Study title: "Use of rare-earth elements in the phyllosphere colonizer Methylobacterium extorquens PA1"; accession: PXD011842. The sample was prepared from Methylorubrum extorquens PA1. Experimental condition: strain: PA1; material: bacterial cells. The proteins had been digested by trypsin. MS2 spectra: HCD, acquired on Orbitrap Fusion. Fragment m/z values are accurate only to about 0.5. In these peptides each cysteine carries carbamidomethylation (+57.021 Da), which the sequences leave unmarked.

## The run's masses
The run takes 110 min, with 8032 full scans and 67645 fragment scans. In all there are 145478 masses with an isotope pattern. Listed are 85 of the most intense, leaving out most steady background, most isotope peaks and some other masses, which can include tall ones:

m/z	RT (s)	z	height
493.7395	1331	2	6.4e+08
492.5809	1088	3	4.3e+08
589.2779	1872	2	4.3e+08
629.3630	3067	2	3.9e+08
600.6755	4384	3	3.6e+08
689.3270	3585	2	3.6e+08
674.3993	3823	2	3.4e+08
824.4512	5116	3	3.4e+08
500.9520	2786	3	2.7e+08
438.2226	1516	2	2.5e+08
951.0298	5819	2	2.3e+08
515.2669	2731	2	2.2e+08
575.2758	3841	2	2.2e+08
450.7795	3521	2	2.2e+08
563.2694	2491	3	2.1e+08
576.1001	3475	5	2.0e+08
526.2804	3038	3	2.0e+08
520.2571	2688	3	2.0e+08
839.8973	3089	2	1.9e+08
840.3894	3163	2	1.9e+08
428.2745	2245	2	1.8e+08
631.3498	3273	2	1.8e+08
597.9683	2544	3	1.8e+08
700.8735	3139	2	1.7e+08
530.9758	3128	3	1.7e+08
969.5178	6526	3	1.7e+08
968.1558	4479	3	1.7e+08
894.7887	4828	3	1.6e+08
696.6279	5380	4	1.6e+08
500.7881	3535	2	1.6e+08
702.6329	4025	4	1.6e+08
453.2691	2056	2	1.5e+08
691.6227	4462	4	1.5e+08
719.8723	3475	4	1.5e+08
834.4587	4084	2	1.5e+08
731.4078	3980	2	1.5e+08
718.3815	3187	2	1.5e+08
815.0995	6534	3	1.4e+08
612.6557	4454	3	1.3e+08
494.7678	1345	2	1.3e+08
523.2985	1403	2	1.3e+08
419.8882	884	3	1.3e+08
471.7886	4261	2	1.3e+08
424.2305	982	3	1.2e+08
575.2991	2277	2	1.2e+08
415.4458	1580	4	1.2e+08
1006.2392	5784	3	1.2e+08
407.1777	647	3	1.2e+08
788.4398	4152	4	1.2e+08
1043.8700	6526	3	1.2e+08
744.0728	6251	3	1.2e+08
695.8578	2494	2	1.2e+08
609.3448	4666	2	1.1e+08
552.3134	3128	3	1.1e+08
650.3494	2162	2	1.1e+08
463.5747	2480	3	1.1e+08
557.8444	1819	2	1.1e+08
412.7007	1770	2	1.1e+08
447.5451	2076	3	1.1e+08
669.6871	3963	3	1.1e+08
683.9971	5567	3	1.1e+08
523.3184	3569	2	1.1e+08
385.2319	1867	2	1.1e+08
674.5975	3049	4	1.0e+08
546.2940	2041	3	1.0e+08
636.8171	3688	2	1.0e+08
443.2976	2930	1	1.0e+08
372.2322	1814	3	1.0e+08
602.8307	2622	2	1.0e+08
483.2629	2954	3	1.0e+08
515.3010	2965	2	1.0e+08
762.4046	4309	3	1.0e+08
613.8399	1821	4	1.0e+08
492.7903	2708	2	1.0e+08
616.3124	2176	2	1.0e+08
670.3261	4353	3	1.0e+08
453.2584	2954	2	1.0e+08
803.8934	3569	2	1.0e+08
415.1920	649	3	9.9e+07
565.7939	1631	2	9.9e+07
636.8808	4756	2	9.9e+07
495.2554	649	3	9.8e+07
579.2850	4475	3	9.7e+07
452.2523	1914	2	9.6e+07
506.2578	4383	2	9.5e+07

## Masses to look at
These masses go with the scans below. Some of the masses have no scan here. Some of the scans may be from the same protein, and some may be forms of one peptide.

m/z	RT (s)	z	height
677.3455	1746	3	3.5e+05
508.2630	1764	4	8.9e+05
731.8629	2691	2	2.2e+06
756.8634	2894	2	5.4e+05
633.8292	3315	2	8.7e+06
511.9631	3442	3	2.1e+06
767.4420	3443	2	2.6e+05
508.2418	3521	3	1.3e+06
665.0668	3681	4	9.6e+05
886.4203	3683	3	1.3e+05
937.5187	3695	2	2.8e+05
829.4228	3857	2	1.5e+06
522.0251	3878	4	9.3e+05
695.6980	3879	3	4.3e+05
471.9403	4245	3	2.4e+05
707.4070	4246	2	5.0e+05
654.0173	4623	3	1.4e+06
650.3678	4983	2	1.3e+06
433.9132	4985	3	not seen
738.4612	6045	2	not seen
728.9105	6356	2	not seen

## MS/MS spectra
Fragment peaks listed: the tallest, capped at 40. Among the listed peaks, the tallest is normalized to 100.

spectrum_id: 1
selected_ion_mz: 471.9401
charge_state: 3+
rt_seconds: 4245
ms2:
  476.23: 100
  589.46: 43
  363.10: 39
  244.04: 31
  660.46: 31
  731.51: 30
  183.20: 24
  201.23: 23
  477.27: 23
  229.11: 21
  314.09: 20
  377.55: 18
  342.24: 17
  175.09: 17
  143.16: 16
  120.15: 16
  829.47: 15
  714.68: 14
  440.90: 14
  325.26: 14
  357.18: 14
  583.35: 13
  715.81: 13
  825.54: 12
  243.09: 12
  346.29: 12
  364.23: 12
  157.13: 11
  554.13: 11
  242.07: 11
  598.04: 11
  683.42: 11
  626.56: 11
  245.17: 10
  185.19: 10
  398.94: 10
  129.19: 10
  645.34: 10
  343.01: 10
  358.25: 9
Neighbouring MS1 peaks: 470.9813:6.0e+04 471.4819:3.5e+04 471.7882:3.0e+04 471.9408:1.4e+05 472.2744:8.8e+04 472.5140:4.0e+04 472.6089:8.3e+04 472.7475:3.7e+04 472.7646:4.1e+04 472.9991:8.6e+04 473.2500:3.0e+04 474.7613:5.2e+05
Best match: AQAAVIEAAILSTR
Estimated confidence: firm
From: Tetrahydromethanopterin synthesis protein (Q8GEL1, Methylorubrum extorquens)
Ions assigned:
ion	m/z
y1-18	157.13
y1	175.09
b4	342.24
y3	363.10
y3 isotope	364.23
y4	476.23
y4 isotope	477.27
y5	589.46
y6	660.46
b7	683.42
y7	731.51
b9	825.54

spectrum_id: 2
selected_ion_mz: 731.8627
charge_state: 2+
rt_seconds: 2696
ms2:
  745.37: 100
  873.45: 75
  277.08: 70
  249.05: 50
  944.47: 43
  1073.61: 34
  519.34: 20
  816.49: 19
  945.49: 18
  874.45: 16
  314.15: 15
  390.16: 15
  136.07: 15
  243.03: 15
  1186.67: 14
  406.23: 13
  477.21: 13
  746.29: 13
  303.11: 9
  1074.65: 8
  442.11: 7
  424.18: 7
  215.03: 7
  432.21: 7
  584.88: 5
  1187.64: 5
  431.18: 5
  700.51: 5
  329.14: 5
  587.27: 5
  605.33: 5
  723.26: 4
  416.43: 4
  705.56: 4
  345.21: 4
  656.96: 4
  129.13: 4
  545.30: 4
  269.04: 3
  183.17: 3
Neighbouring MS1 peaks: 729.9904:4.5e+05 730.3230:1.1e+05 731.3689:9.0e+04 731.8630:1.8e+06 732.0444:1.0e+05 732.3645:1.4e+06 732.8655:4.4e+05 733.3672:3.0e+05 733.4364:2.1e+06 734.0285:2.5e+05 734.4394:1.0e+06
Best match: LYLEAGAPESEGAR
Estimated confidence: firm
From: Glycine--tRNA ligase alpha subunit (glyQ, A0AAX3WA08, Methylorubrum extorquens)
Ions assigned:
ion	m/z
immonium Y	136.07
a2	249.05
b2	277.08
y3	303.11
b3	390.16
y4	432.21
b4 or y5	519.34
y12-18^2+	584.88
b7-18	700.51
y7	745.37
y7 isotope	746.29
y8	816.49
y9	873.45
y9 isotope	874.45
y10	944.47
y10 isotope	945.49
y11	1073.61
y11 isotope	1074.65
y12	1186.67
y12 isotope	1187.64

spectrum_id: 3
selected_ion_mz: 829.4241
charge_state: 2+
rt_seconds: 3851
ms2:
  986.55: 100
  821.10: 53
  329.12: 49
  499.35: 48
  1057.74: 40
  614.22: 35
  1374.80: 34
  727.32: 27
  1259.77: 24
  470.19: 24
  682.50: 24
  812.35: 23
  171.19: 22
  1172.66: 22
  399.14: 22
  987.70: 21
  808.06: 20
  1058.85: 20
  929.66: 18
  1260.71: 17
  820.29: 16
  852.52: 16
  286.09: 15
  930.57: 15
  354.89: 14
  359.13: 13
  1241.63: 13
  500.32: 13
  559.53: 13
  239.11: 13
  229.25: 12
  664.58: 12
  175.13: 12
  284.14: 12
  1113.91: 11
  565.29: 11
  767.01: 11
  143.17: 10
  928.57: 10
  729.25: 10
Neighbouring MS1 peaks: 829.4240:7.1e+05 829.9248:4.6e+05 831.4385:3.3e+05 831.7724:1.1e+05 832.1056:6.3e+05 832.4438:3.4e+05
Best match: IGLDSDAGTTLDAVGPR
Estimated confidence: firm
From: 23S rRNA (Guanosine(2251)-2'-O)-methyltransferase RlmB (rlmB, A0AAX3WI13, Methylorubrum extorquens)
Ions assigned:
ion	m/z
a2	143.17
b2	171.19
y1	175.13
b3	284.14
y3	329.12
b4	399.14
y5	499.35
y5 isotope	500.32
y6	614.22
y7	727.32
b8	729.25
b9-18	812.35
p-18^2+	820.29
y9	929.66
y10	986.55
y10 isotope	987.70
y11	1057.74
y11 isotope	1058.85
y12	1172.66
y13-18	1241.63
y13	1259.77
y13 isotope	1260.71
y14	1374.80

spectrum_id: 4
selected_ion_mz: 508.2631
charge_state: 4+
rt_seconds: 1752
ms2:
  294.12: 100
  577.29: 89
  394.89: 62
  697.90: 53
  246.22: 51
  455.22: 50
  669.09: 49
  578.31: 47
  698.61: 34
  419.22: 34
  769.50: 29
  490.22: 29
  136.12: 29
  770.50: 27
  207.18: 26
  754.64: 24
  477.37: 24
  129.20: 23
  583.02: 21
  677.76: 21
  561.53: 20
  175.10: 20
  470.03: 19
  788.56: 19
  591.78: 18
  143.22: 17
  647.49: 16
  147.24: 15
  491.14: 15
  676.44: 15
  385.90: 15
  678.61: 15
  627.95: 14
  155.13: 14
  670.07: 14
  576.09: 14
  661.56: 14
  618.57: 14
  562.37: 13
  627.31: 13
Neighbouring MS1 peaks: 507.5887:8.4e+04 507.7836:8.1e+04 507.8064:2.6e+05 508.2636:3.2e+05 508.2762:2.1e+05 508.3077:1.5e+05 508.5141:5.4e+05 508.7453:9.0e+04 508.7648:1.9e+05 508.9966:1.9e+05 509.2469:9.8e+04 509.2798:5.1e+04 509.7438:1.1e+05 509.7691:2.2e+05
Best match: GPKGDPGSKGETAATVSAPFR
Estimated confidence: firm
From: Collagen-like protein (TK0001_5335, A0A2N9AX65, Methylorubrum extorquens)
Ions assigned:
ion	m/z
b2	155.13
y1	175.10
b13^3+	394.89
y3	419.22
b5	455.22
y4	490.22
y5	577.29
b13^2+	591.78
b14^2+	627.31
y6	676.44
b15^2+	677.76
y16^2+	788.56

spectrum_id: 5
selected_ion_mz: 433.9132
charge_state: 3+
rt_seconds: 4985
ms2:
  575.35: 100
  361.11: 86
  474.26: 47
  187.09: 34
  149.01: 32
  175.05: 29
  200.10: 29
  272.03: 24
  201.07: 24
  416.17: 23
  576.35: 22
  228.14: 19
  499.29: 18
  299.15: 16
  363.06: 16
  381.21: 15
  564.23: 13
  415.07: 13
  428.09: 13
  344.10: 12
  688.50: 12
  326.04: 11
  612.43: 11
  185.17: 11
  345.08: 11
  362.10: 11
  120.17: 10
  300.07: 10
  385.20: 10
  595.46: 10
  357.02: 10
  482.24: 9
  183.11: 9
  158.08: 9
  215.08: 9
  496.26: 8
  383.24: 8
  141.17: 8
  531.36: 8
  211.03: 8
Best match: NLAEALITLGER
Estimated confidence: firm
From: 23S rRNA (Guanosine(2251)-2'-O)-methyltransferase RlmB (rlmB, A0AAX3WI13, Methylorubrum extorquens)
Ions assigned:
ion	m/z
y1-17	158.08
y1	175.05
a2	200.10
b2-17	211.03
b2	228.14
b3	299.15
y3	361.11
y3 isotope	362.10
y4	474.26
b5-17	482.24
b5	499.29
y5	575.35
y5 isotope	576.35
b6	612.43
y6	688.50

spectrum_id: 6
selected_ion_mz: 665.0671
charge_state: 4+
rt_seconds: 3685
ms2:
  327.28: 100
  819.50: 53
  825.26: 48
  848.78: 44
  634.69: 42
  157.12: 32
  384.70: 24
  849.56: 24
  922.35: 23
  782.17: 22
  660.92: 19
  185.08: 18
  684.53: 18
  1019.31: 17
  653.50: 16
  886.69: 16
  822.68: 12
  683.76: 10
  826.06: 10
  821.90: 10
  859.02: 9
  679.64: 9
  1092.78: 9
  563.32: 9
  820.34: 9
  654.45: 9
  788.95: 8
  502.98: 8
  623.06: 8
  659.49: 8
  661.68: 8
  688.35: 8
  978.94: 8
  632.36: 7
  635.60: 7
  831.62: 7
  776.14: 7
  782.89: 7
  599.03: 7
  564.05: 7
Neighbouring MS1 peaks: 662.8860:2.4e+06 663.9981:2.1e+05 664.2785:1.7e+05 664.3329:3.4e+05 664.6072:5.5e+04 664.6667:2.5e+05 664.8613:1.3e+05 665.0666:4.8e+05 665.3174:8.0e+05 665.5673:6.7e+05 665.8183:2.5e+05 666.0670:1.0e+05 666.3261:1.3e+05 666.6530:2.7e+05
Best match: LAECFGHAEFEVAAIEDDPQRPR
Estimated confidence: firm
From: Tetrahydromethanopterin synthesis protein (Q8GEL1, Methylorubrum extorquens)
Ions assigned:
ion	m/z
a2 or y1-18	157.12
b2	185.08
y5^2+	327.28
y6^2+	384.70
y9^2+	563.32
y10^2+	599.03
y11^2+	634.69
y5	653.50
y5 isotope	654.45
y12^2+	683.76
y20^3+	782.17
y14^2+	821.90
y21^3+	825.26
y22^3+	848.78
y15^2+	886.69
y16^2+	922.35
y18^2+	1019.31
y19^2+	1092.78

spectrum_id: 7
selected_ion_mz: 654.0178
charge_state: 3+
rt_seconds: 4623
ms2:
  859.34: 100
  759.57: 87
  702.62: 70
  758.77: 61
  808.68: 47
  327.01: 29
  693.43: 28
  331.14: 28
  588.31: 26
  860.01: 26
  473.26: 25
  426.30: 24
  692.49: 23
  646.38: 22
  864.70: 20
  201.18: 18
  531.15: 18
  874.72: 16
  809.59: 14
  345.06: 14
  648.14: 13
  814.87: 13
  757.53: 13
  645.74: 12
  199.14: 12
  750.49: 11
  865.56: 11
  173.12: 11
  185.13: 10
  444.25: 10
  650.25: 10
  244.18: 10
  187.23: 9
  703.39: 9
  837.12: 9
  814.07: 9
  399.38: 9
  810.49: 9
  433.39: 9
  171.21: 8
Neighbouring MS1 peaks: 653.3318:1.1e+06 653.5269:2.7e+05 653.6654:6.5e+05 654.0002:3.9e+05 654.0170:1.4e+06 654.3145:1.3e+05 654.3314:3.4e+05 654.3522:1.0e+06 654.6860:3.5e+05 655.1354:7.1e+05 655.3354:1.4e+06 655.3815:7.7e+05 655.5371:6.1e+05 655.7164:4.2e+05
Best match: SGVTVILDDDISVLSDRR
Estimated confidence: firm
From: Collagen-like protein (TK0001_5335, A0A2N9AX65, Methylorubrum extorquens)
Ions assigned:
ion	m/z
b3	244.18
b4-18	327.01
y2	331.14
b4	345.06
b5	444.25
y8^2+	473.26
y9^2+	531.15
y10^2+	588.31
y11^2+	645.74
y5	646.38
p-18^3+	648.14
y12^2+	702.62
y13^2+	758.77
y14^2+	808.68
y15^2+	859.34

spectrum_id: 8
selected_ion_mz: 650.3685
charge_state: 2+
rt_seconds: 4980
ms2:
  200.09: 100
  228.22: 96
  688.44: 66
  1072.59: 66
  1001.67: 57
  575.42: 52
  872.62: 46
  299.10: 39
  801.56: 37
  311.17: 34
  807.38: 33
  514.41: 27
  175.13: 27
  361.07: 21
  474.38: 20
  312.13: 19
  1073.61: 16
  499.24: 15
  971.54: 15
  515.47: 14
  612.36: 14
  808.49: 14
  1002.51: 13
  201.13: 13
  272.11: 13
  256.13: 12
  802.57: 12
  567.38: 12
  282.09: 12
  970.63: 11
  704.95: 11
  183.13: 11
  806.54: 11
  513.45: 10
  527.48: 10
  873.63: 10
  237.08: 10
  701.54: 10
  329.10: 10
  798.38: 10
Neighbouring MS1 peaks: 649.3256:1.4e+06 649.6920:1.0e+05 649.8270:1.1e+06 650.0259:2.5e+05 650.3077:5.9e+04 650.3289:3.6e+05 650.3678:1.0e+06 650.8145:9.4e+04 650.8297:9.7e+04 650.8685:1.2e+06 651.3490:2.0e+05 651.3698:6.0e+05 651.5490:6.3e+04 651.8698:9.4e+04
Same neutral mass as scan 5, at another charge and at about the same time. Recurring here: that scan's b3, b5, b6, y1, y3, y4, y5 and y6.
Best match: NLAEALITLGER
Estimated confidence: firm
From: 23S rRNA (Guanosine(2251)-2'-O)-methyltransferase RlmB (rlmB, A0AAX3WI13, Methylorubrum extorquens)
Ions assigned:
ion	m/z
y1	175.13
a2	200.09
b2	228.22
b3-17	282.09
b3	299.10
y3	361.07
y4	474.38
b5	499.24
y5	575.42
b6	612.36
y6	688.44
y7	801.56
y7 isotope	802.57
y8	872.62
y8 isotope	873.63
y9	1001.67
y9 isotope	1002.51
y10	1072.59
y10 isotope	1073.61

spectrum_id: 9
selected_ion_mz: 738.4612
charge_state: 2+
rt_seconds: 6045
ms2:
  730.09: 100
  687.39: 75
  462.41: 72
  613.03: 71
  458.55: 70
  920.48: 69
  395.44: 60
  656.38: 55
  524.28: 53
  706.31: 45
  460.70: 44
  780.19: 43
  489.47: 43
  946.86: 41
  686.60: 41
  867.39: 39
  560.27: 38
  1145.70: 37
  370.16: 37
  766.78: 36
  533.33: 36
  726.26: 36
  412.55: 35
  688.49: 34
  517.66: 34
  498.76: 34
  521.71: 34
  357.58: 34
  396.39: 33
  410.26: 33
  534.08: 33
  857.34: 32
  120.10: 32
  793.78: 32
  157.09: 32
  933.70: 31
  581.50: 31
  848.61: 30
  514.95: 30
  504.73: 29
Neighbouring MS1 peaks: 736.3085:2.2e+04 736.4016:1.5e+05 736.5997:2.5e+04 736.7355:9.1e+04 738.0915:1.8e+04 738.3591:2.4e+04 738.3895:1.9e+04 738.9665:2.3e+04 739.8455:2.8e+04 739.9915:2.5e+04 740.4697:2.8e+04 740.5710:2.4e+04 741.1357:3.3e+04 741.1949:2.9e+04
Best match: not identified

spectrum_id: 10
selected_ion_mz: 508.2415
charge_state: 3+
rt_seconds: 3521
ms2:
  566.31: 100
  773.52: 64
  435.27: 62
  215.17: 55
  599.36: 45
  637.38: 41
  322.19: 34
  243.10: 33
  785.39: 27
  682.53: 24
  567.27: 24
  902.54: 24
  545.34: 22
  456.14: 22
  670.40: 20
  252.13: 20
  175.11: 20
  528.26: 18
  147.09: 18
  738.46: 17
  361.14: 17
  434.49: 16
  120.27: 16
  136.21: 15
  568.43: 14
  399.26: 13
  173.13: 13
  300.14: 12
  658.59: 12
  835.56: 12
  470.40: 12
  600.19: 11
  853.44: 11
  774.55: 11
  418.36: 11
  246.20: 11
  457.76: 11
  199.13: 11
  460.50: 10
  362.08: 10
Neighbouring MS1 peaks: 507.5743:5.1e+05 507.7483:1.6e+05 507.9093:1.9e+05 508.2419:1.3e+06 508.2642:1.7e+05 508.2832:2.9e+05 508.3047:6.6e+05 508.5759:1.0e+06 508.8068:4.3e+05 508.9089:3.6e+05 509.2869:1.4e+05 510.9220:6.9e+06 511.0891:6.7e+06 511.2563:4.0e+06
Best match: HNFEAADTAMLFR
Estimated confidence: firm
From: Glycine--tRNA ligase alpha subunit (glyQ, A0AAX3WA08, Methylorubrum extorquens)
Ions assigned:
ion	m/z
y1	175.11
b2	252.13
b5^2+	300.14
y2	322.19
b3	399.26
y7-18^2+ or y3-17	418.36
y3	435.27
b9-18^2+	470.40
b4	528.26
y4	566.31
y4 isotope	567.27
b5	599.36
b5 isotope	600.19
y5	637.38
b6	670.40
y6	738.46
b7	785.39
y7	853.44

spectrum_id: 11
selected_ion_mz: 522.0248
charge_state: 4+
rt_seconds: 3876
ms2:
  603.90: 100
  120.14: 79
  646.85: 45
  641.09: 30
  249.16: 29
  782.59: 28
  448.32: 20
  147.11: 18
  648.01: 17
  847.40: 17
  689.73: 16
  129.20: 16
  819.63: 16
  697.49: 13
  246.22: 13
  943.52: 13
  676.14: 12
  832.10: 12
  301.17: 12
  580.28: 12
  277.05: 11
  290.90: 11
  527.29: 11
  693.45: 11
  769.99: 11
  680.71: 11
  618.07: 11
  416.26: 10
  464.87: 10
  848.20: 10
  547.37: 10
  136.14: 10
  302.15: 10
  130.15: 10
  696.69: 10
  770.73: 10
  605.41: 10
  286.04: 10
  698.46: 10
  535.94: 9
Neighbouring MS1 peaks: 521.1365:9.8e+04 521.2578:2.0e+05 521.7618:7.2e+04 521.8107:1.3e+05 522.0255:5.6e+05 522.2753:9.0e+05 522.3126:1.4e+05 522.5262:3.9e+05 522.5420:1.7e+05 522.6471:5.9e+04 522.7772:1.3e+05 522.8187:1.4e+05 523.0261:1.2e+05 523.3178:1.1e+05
Best match: FEFRLPYRPATCVAMVK
Estimated confidence: firm
From: Collagen-like protein (TK0001_5335, A0A2N9AX65, Methylorubrum extorquens)
Ions assigned:
ion	m/z
immonium F	120.14
immonium Y	136.14
y1	147.11
y2	246.22
a2	249.16
b2	277.05
b4^2+	290.90
y4	448.32
y5	547.37
b4	580.28
b9^2+	603.90
y16^3+	646.85
b11^2+	689.73
b5	693.45
b12^2+	769.99
b13^2+	819.63

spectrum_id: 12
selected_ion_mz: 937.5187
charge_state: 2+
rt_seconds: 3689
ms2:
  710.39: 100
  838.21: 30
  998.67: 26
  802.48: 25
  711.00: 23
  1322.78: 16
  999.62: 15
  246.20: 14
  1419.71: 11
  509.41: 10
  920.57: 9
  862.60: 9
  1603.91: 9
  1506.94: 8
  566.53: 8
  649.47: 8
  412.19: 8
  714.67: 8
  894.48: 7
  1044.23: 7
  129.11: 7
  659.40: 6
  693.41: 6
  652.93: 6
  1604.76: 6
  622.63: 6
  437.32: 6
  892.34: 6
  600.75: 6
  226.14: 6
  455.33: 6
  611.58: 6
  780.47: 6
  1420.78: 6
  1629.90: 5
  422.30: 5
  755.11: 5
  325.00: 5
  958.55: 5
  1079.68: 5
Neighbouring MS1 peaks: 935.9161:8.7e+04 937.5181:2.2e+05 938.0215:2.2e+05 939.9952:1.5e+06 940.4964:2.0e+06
Best match: AKAPSPPVQPIQIWDAR
Estimated confidence: firm
From: Collagen-like protein (TK0001_5335, A0A2N9AX65, Methylorubrum extorquens)
Ions assigned:
ion	m/z
y2	246.20
b5-18	437.32
b5	455.33
b7	649.47
y11-18^2+	652.93
y12^2+	710.39
y14^2+	802.48
y15^2+	838.21
y8	998.67
y8 isotope	999.62
y11	1322.78
y12	1419.71
y12 isotope	1420.78
y13	1506.94
y14	1603.91
y14 isotope	1604.76

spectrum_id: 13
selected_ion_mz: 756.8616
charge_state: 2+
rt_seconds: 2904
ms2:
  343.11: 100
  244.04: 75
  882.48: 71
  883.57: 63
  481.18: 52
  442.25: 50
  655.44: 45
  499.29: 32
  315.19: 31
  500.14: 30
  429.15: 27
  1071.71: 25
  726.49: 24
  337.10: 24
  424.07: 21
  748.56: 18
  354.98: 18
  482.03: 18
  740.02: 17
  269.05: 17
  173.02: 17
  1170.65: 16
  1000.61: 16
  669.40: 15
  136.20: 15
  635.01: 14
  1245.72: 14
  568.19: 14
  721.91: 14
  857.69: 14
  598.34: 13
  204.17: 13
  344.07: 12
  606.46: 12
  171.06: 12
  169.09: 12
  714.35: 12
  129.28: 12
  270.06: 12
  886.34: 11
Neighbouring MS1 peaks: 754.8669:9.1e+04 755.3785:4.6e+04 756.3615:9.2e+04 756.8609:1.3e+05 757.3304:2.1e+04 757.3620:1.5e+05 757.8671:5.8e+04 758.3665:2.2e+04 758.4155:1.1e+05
Best match: [+43.0058]-EAVVANCAPEGPAGK
Estimated confidence: good
From: Collagen-like protein (TK0001_5335, A0A2N9AX65, Methylorubrum extorquens)
Ions assigned:
ion	m/z
b1	173.02
y2	204.17
b2	244.04
a3	315.19
b3	343.11
y5	429.15
b4	442.25
y7	655.44
y8	726.49
y9	886.34
y10	1000.61
y11	1071.71
y12	1170.65

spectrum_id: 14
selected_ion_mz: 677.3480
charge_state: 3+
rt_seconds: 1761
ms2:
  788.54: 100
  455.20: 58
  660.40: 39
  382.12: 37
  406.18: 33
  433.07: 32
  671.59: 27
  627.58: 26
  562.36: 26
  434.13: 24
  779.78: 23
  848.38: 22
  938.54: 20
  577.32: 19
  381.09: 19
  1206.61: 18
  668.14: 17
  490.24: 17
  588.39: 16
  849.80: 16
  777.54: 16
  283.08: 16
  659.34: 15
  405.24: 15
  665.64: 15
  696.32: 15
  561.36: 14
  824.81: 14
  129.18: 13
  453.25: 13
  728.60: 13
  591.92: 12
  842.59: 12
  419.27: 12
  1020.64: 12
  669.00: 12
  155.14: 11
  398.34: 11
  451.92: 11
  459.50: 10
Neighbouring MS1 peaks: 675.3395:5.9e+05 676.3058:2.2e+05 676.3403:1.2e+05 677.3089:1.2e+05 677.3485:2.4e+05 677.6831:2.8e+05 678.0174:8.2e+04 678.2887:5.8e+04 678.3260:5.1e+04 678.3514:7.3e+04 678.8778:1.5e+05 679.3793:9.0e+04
The same neutral mass as scan 4, at another charge and at about the same time. The peaks in common include that scan's b2, b5, b13^2+, b14^2+, y3, y4, y5 and y16^2+.
Best match: GPKGDPGSKGETAATVSAPFR
Estimated confidence: firm
From: Collagen-like protein (TK0001_5335, A0A2N9AX65, Methylorubrum extorquens)
Ions assigned:
ion	m/z
b2	155.14
b3	283.08
y3	419.27
b5	455.20
y4	490.24
y5	577.32
b13^2+	591.92
b14^2+	627.58
y13^2+	668.14
p-18^3+	671.59
b8	696.32
y7	777.54
y16^2+	788.54
y8	848.38
y19^2+	938.54
y10	1020.64
y12	1206.61

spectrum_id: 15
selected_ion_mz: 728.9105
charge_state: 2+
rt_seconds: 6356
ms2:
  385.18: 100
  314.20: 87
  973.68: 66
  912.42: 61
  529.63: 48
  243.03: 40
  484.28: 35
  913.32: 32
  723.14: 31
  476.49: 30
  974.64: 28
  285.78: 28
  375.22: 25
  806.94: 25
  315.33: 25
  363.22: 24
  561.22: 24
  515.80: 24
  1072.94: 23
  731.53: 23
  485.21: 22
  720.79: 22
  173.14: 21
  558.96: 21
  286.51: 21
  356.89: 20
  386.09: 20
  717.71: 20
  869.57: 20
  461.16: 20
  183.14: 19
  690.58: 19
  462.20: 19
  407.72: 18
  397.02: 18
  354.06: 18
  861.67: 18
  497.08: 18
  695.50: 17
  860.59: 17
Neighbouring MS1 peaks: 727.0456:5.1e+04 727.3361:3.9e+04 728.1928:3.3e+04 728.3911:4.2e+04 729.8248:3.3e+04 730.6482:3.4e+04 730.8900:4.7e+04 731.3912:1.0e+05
Against scan 1, the neutral mass is about 43.01 Da heavier. Shared peaks include scan 1's y3, y4 and y7. Moved by the same mass: scan 1's b4 to 385.18.
Best match: [+43.0058]-AQAAVIEAAILSTR
Estimated confidence: good
From: Tetrahydromethanopterin synthesis protein (Q8GEL1, Methylorubrum extorquens)
Ions assigned:
ion	m/z
b2	243.03
b3	314.20
y3	363.22
b4	385.18
b4 isotope	386.09
y4	476.49
b5	484.28
p-17^2+	720.79
y7	731.53
y8	860.59
y9	973.68
y9 isotope	974.64

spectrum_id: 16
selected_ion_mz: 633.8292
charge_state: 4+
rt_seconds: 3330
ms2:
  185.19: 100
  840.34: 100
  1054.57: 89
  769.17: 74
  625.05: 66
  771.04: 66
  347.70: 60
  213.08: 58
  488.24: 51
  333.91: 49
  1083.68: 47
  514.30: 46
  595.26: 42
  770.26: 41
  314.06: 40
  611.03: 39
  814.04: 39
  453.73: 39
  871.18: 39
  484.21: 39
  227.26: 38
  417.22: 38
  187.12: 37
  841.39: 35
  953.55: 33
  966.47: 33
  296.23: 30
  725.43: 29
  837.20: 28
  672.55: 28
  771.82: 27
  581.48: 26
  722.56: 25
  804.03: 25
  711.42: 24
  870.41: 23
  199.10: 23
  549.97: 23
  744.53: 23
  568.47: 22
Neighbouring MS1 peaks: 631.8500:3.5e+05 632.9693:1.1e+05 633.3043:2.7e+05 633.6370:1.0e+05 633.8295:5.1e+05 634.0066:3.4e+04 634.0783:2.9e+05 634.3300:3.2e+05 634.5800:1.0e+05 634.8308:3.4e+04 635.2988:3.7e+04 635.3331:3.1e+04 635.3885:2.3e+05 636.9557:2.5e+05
Best match: EGRDHVVLYGWHPVSQALANAGR
Estimated confidence: firm
From: 23S rRNA (Guanosine(2251)-2'-O)-methyltransferase RlmB (rlmB, A0AAX3WI13, Methylorubrum extorquens)
Ions assigned:
ion	m/z
b2	187.12
b6^2+	347.70
y4	417.22
b8^2+	453.73
b12^3+	484.21
y5	488.24
b5	595.26
y12^2+	611.03
y7	672.55
b12^2+	725.43
y15^2+	814.04
y16^2+ or y9-17	870.41
b17^2+	966.47
y11	1083.68

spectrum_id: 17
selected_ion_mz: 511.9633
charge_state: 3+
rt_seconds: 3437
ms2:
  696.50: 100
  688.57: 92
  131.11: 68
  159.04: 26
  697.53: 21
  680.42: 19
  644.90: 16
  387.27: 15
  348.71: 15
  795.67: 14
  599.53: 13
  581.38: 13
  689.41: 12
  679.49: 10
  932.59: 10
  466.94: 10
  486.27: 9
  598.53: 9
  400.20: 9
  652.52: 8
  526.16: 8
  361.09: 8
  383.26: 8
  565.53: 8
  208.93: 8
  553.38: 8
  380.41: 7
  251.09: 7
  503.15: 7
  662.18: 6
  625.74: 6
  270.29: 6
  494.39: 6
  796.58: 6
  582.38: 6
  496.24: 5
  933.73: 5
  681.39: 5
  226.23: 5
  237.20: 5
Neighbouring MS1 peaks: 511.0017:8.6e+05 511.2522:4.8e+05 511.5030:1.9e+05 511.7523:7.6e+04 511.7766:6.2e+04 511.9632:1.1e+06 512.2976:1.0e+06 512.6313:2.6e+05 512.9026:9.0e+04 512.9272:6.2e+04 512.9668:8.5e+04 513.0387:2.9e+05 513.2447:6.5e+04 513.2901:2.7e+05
Best match: SASGGLEHVPLVIVR
Estimated confidence: firm
From: 23S rRNA (Guanosine(2251)-2'-O)-methyltransferase RlmB (rlmB, A0AAX3WI13, Methylorubrum extorquens)
Ions assigned:
ion	m/z
a2	131.11
b2	159.04
y6^2+ or y9-18^3+	348.71
b8-18^2+	361.09
y3	387.27
y8^2+	466.94
y4	486.27
b12-18^2+	565.53
y5-18	581.38
y5	599.53
y12^2+	644.90
y6-17 or y13-18^2+	679.49
b14^2+	680.42
y13^2+	688.57
y6	696.50
y6 isotope	697.53
y7	795.67
y7 isotope	796.58
y8	932.59
y8 isotope	933.73

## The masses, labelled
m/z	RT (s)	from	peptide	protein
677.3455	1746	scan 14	GPKGDPGSKGETAATVSAPFR	Collagen-like protein (A0A2N9AX65)
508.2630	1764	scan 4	GPKGDPGSKGETAATVSAPFR	Collagen-like protein (A0A2N9AX65)
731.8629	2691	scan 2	LYLEAGAPESEGAR	glyQ
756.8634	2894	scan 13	[+43.0058]-EAVVANCAPEGPAGK	Collagen-like protein (A0A2N9AX65)
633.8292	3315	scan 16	EGRDHVVLYGWHPVSQALANAGR	rlmB
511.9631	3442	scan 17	SASGGLEHVPLVIVR	rlmB
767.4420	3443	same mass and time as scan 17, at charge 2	SASGGLEHVPLVIVR	rlmB
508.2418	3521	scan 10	HNFEAADTAMLFR	glyQ
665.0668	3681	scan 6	LAECFGHAEFEVAAIEDDPQRPR	Tetrahydromethanopterin synthesis protein (Q8GEL1)
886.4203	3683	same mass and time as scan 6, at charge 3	LAECFGHAEFEVAAIEDDPQRPR	Tetrahydromethanopterin synthesis protein (Q8GEL1)
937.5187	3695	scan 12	AKAPSPPVQPIQIWDAR	Collagen-like protein (A0A2N9AX65)
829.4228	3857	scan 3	IGLDSDAGTTLDAVGPR	rlmB
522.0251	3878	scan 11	FEFRLPYRPATCVAMVK	Collagen-like protein (A0A2N9AX65)
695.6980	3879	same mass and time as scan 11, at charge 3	FEFRLPYRPATCVAMVK	Collagen-like protein (A0A2N9AX65)
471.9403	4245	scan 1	AQAAVIEAAILSTR	Tetrahydromethanopterin synthesis protein (Q8GEL1)
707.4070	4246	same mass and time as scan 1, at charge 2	AQAAVIEAAILSTR	Tetrahydromethanopterin synthesis protein (Q8GEL1)
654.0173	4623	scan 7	SGVTVILDDDISVLSDRR	Collagen-like protein (A0A2N9AX65)
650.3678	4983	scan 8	NLAEALITLGER	rlmB
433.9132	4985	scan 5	NLAEALITLGER	rlmB
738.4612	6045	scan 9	unknown	-
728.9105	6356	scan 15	[+43.0058]-AQAAVIEAAILSTR	Tetrahydromethanopterin synthesis protein (Q8GEL1)

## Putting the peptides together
- Scans 1, 6 and 15: 2 peptides of Tetrahydromethanopterin synthesis protein (Q8GEL1, Methylorubrum extorquens). These scans cover residues 86-108 and 128-141 of its 198 residues.
- Scans 2 and 10: 2 peptides of Glycine--tRNA ligase alpha subunit (glyQ, A0AAX3WA08, Methylorubrum extorquens). These scans cover residues 214-226 and 237-250 of its 312 residues.
- Scans 3, 5, 8, 16 and 17: 4 peptides of 23S rRNA (Guanosine(2251)-2'-O)-methyltransferase RlmB (rlmB, A0AAX3WI13, Methylorubrum extorquens). These scans cover residues 29-51, 163-189 and 194-210 of its 268 residues.
- Scans 4, 7, 11, 12, 13 and 14: 5 peptides of Collagen-like protein (TK0001_5335, A0A2N9AX65, Methylorubrum extorquens). These scans cover residues 52-68, 83-100, 103-119, 126-140 and 220-240 of its 297 residues.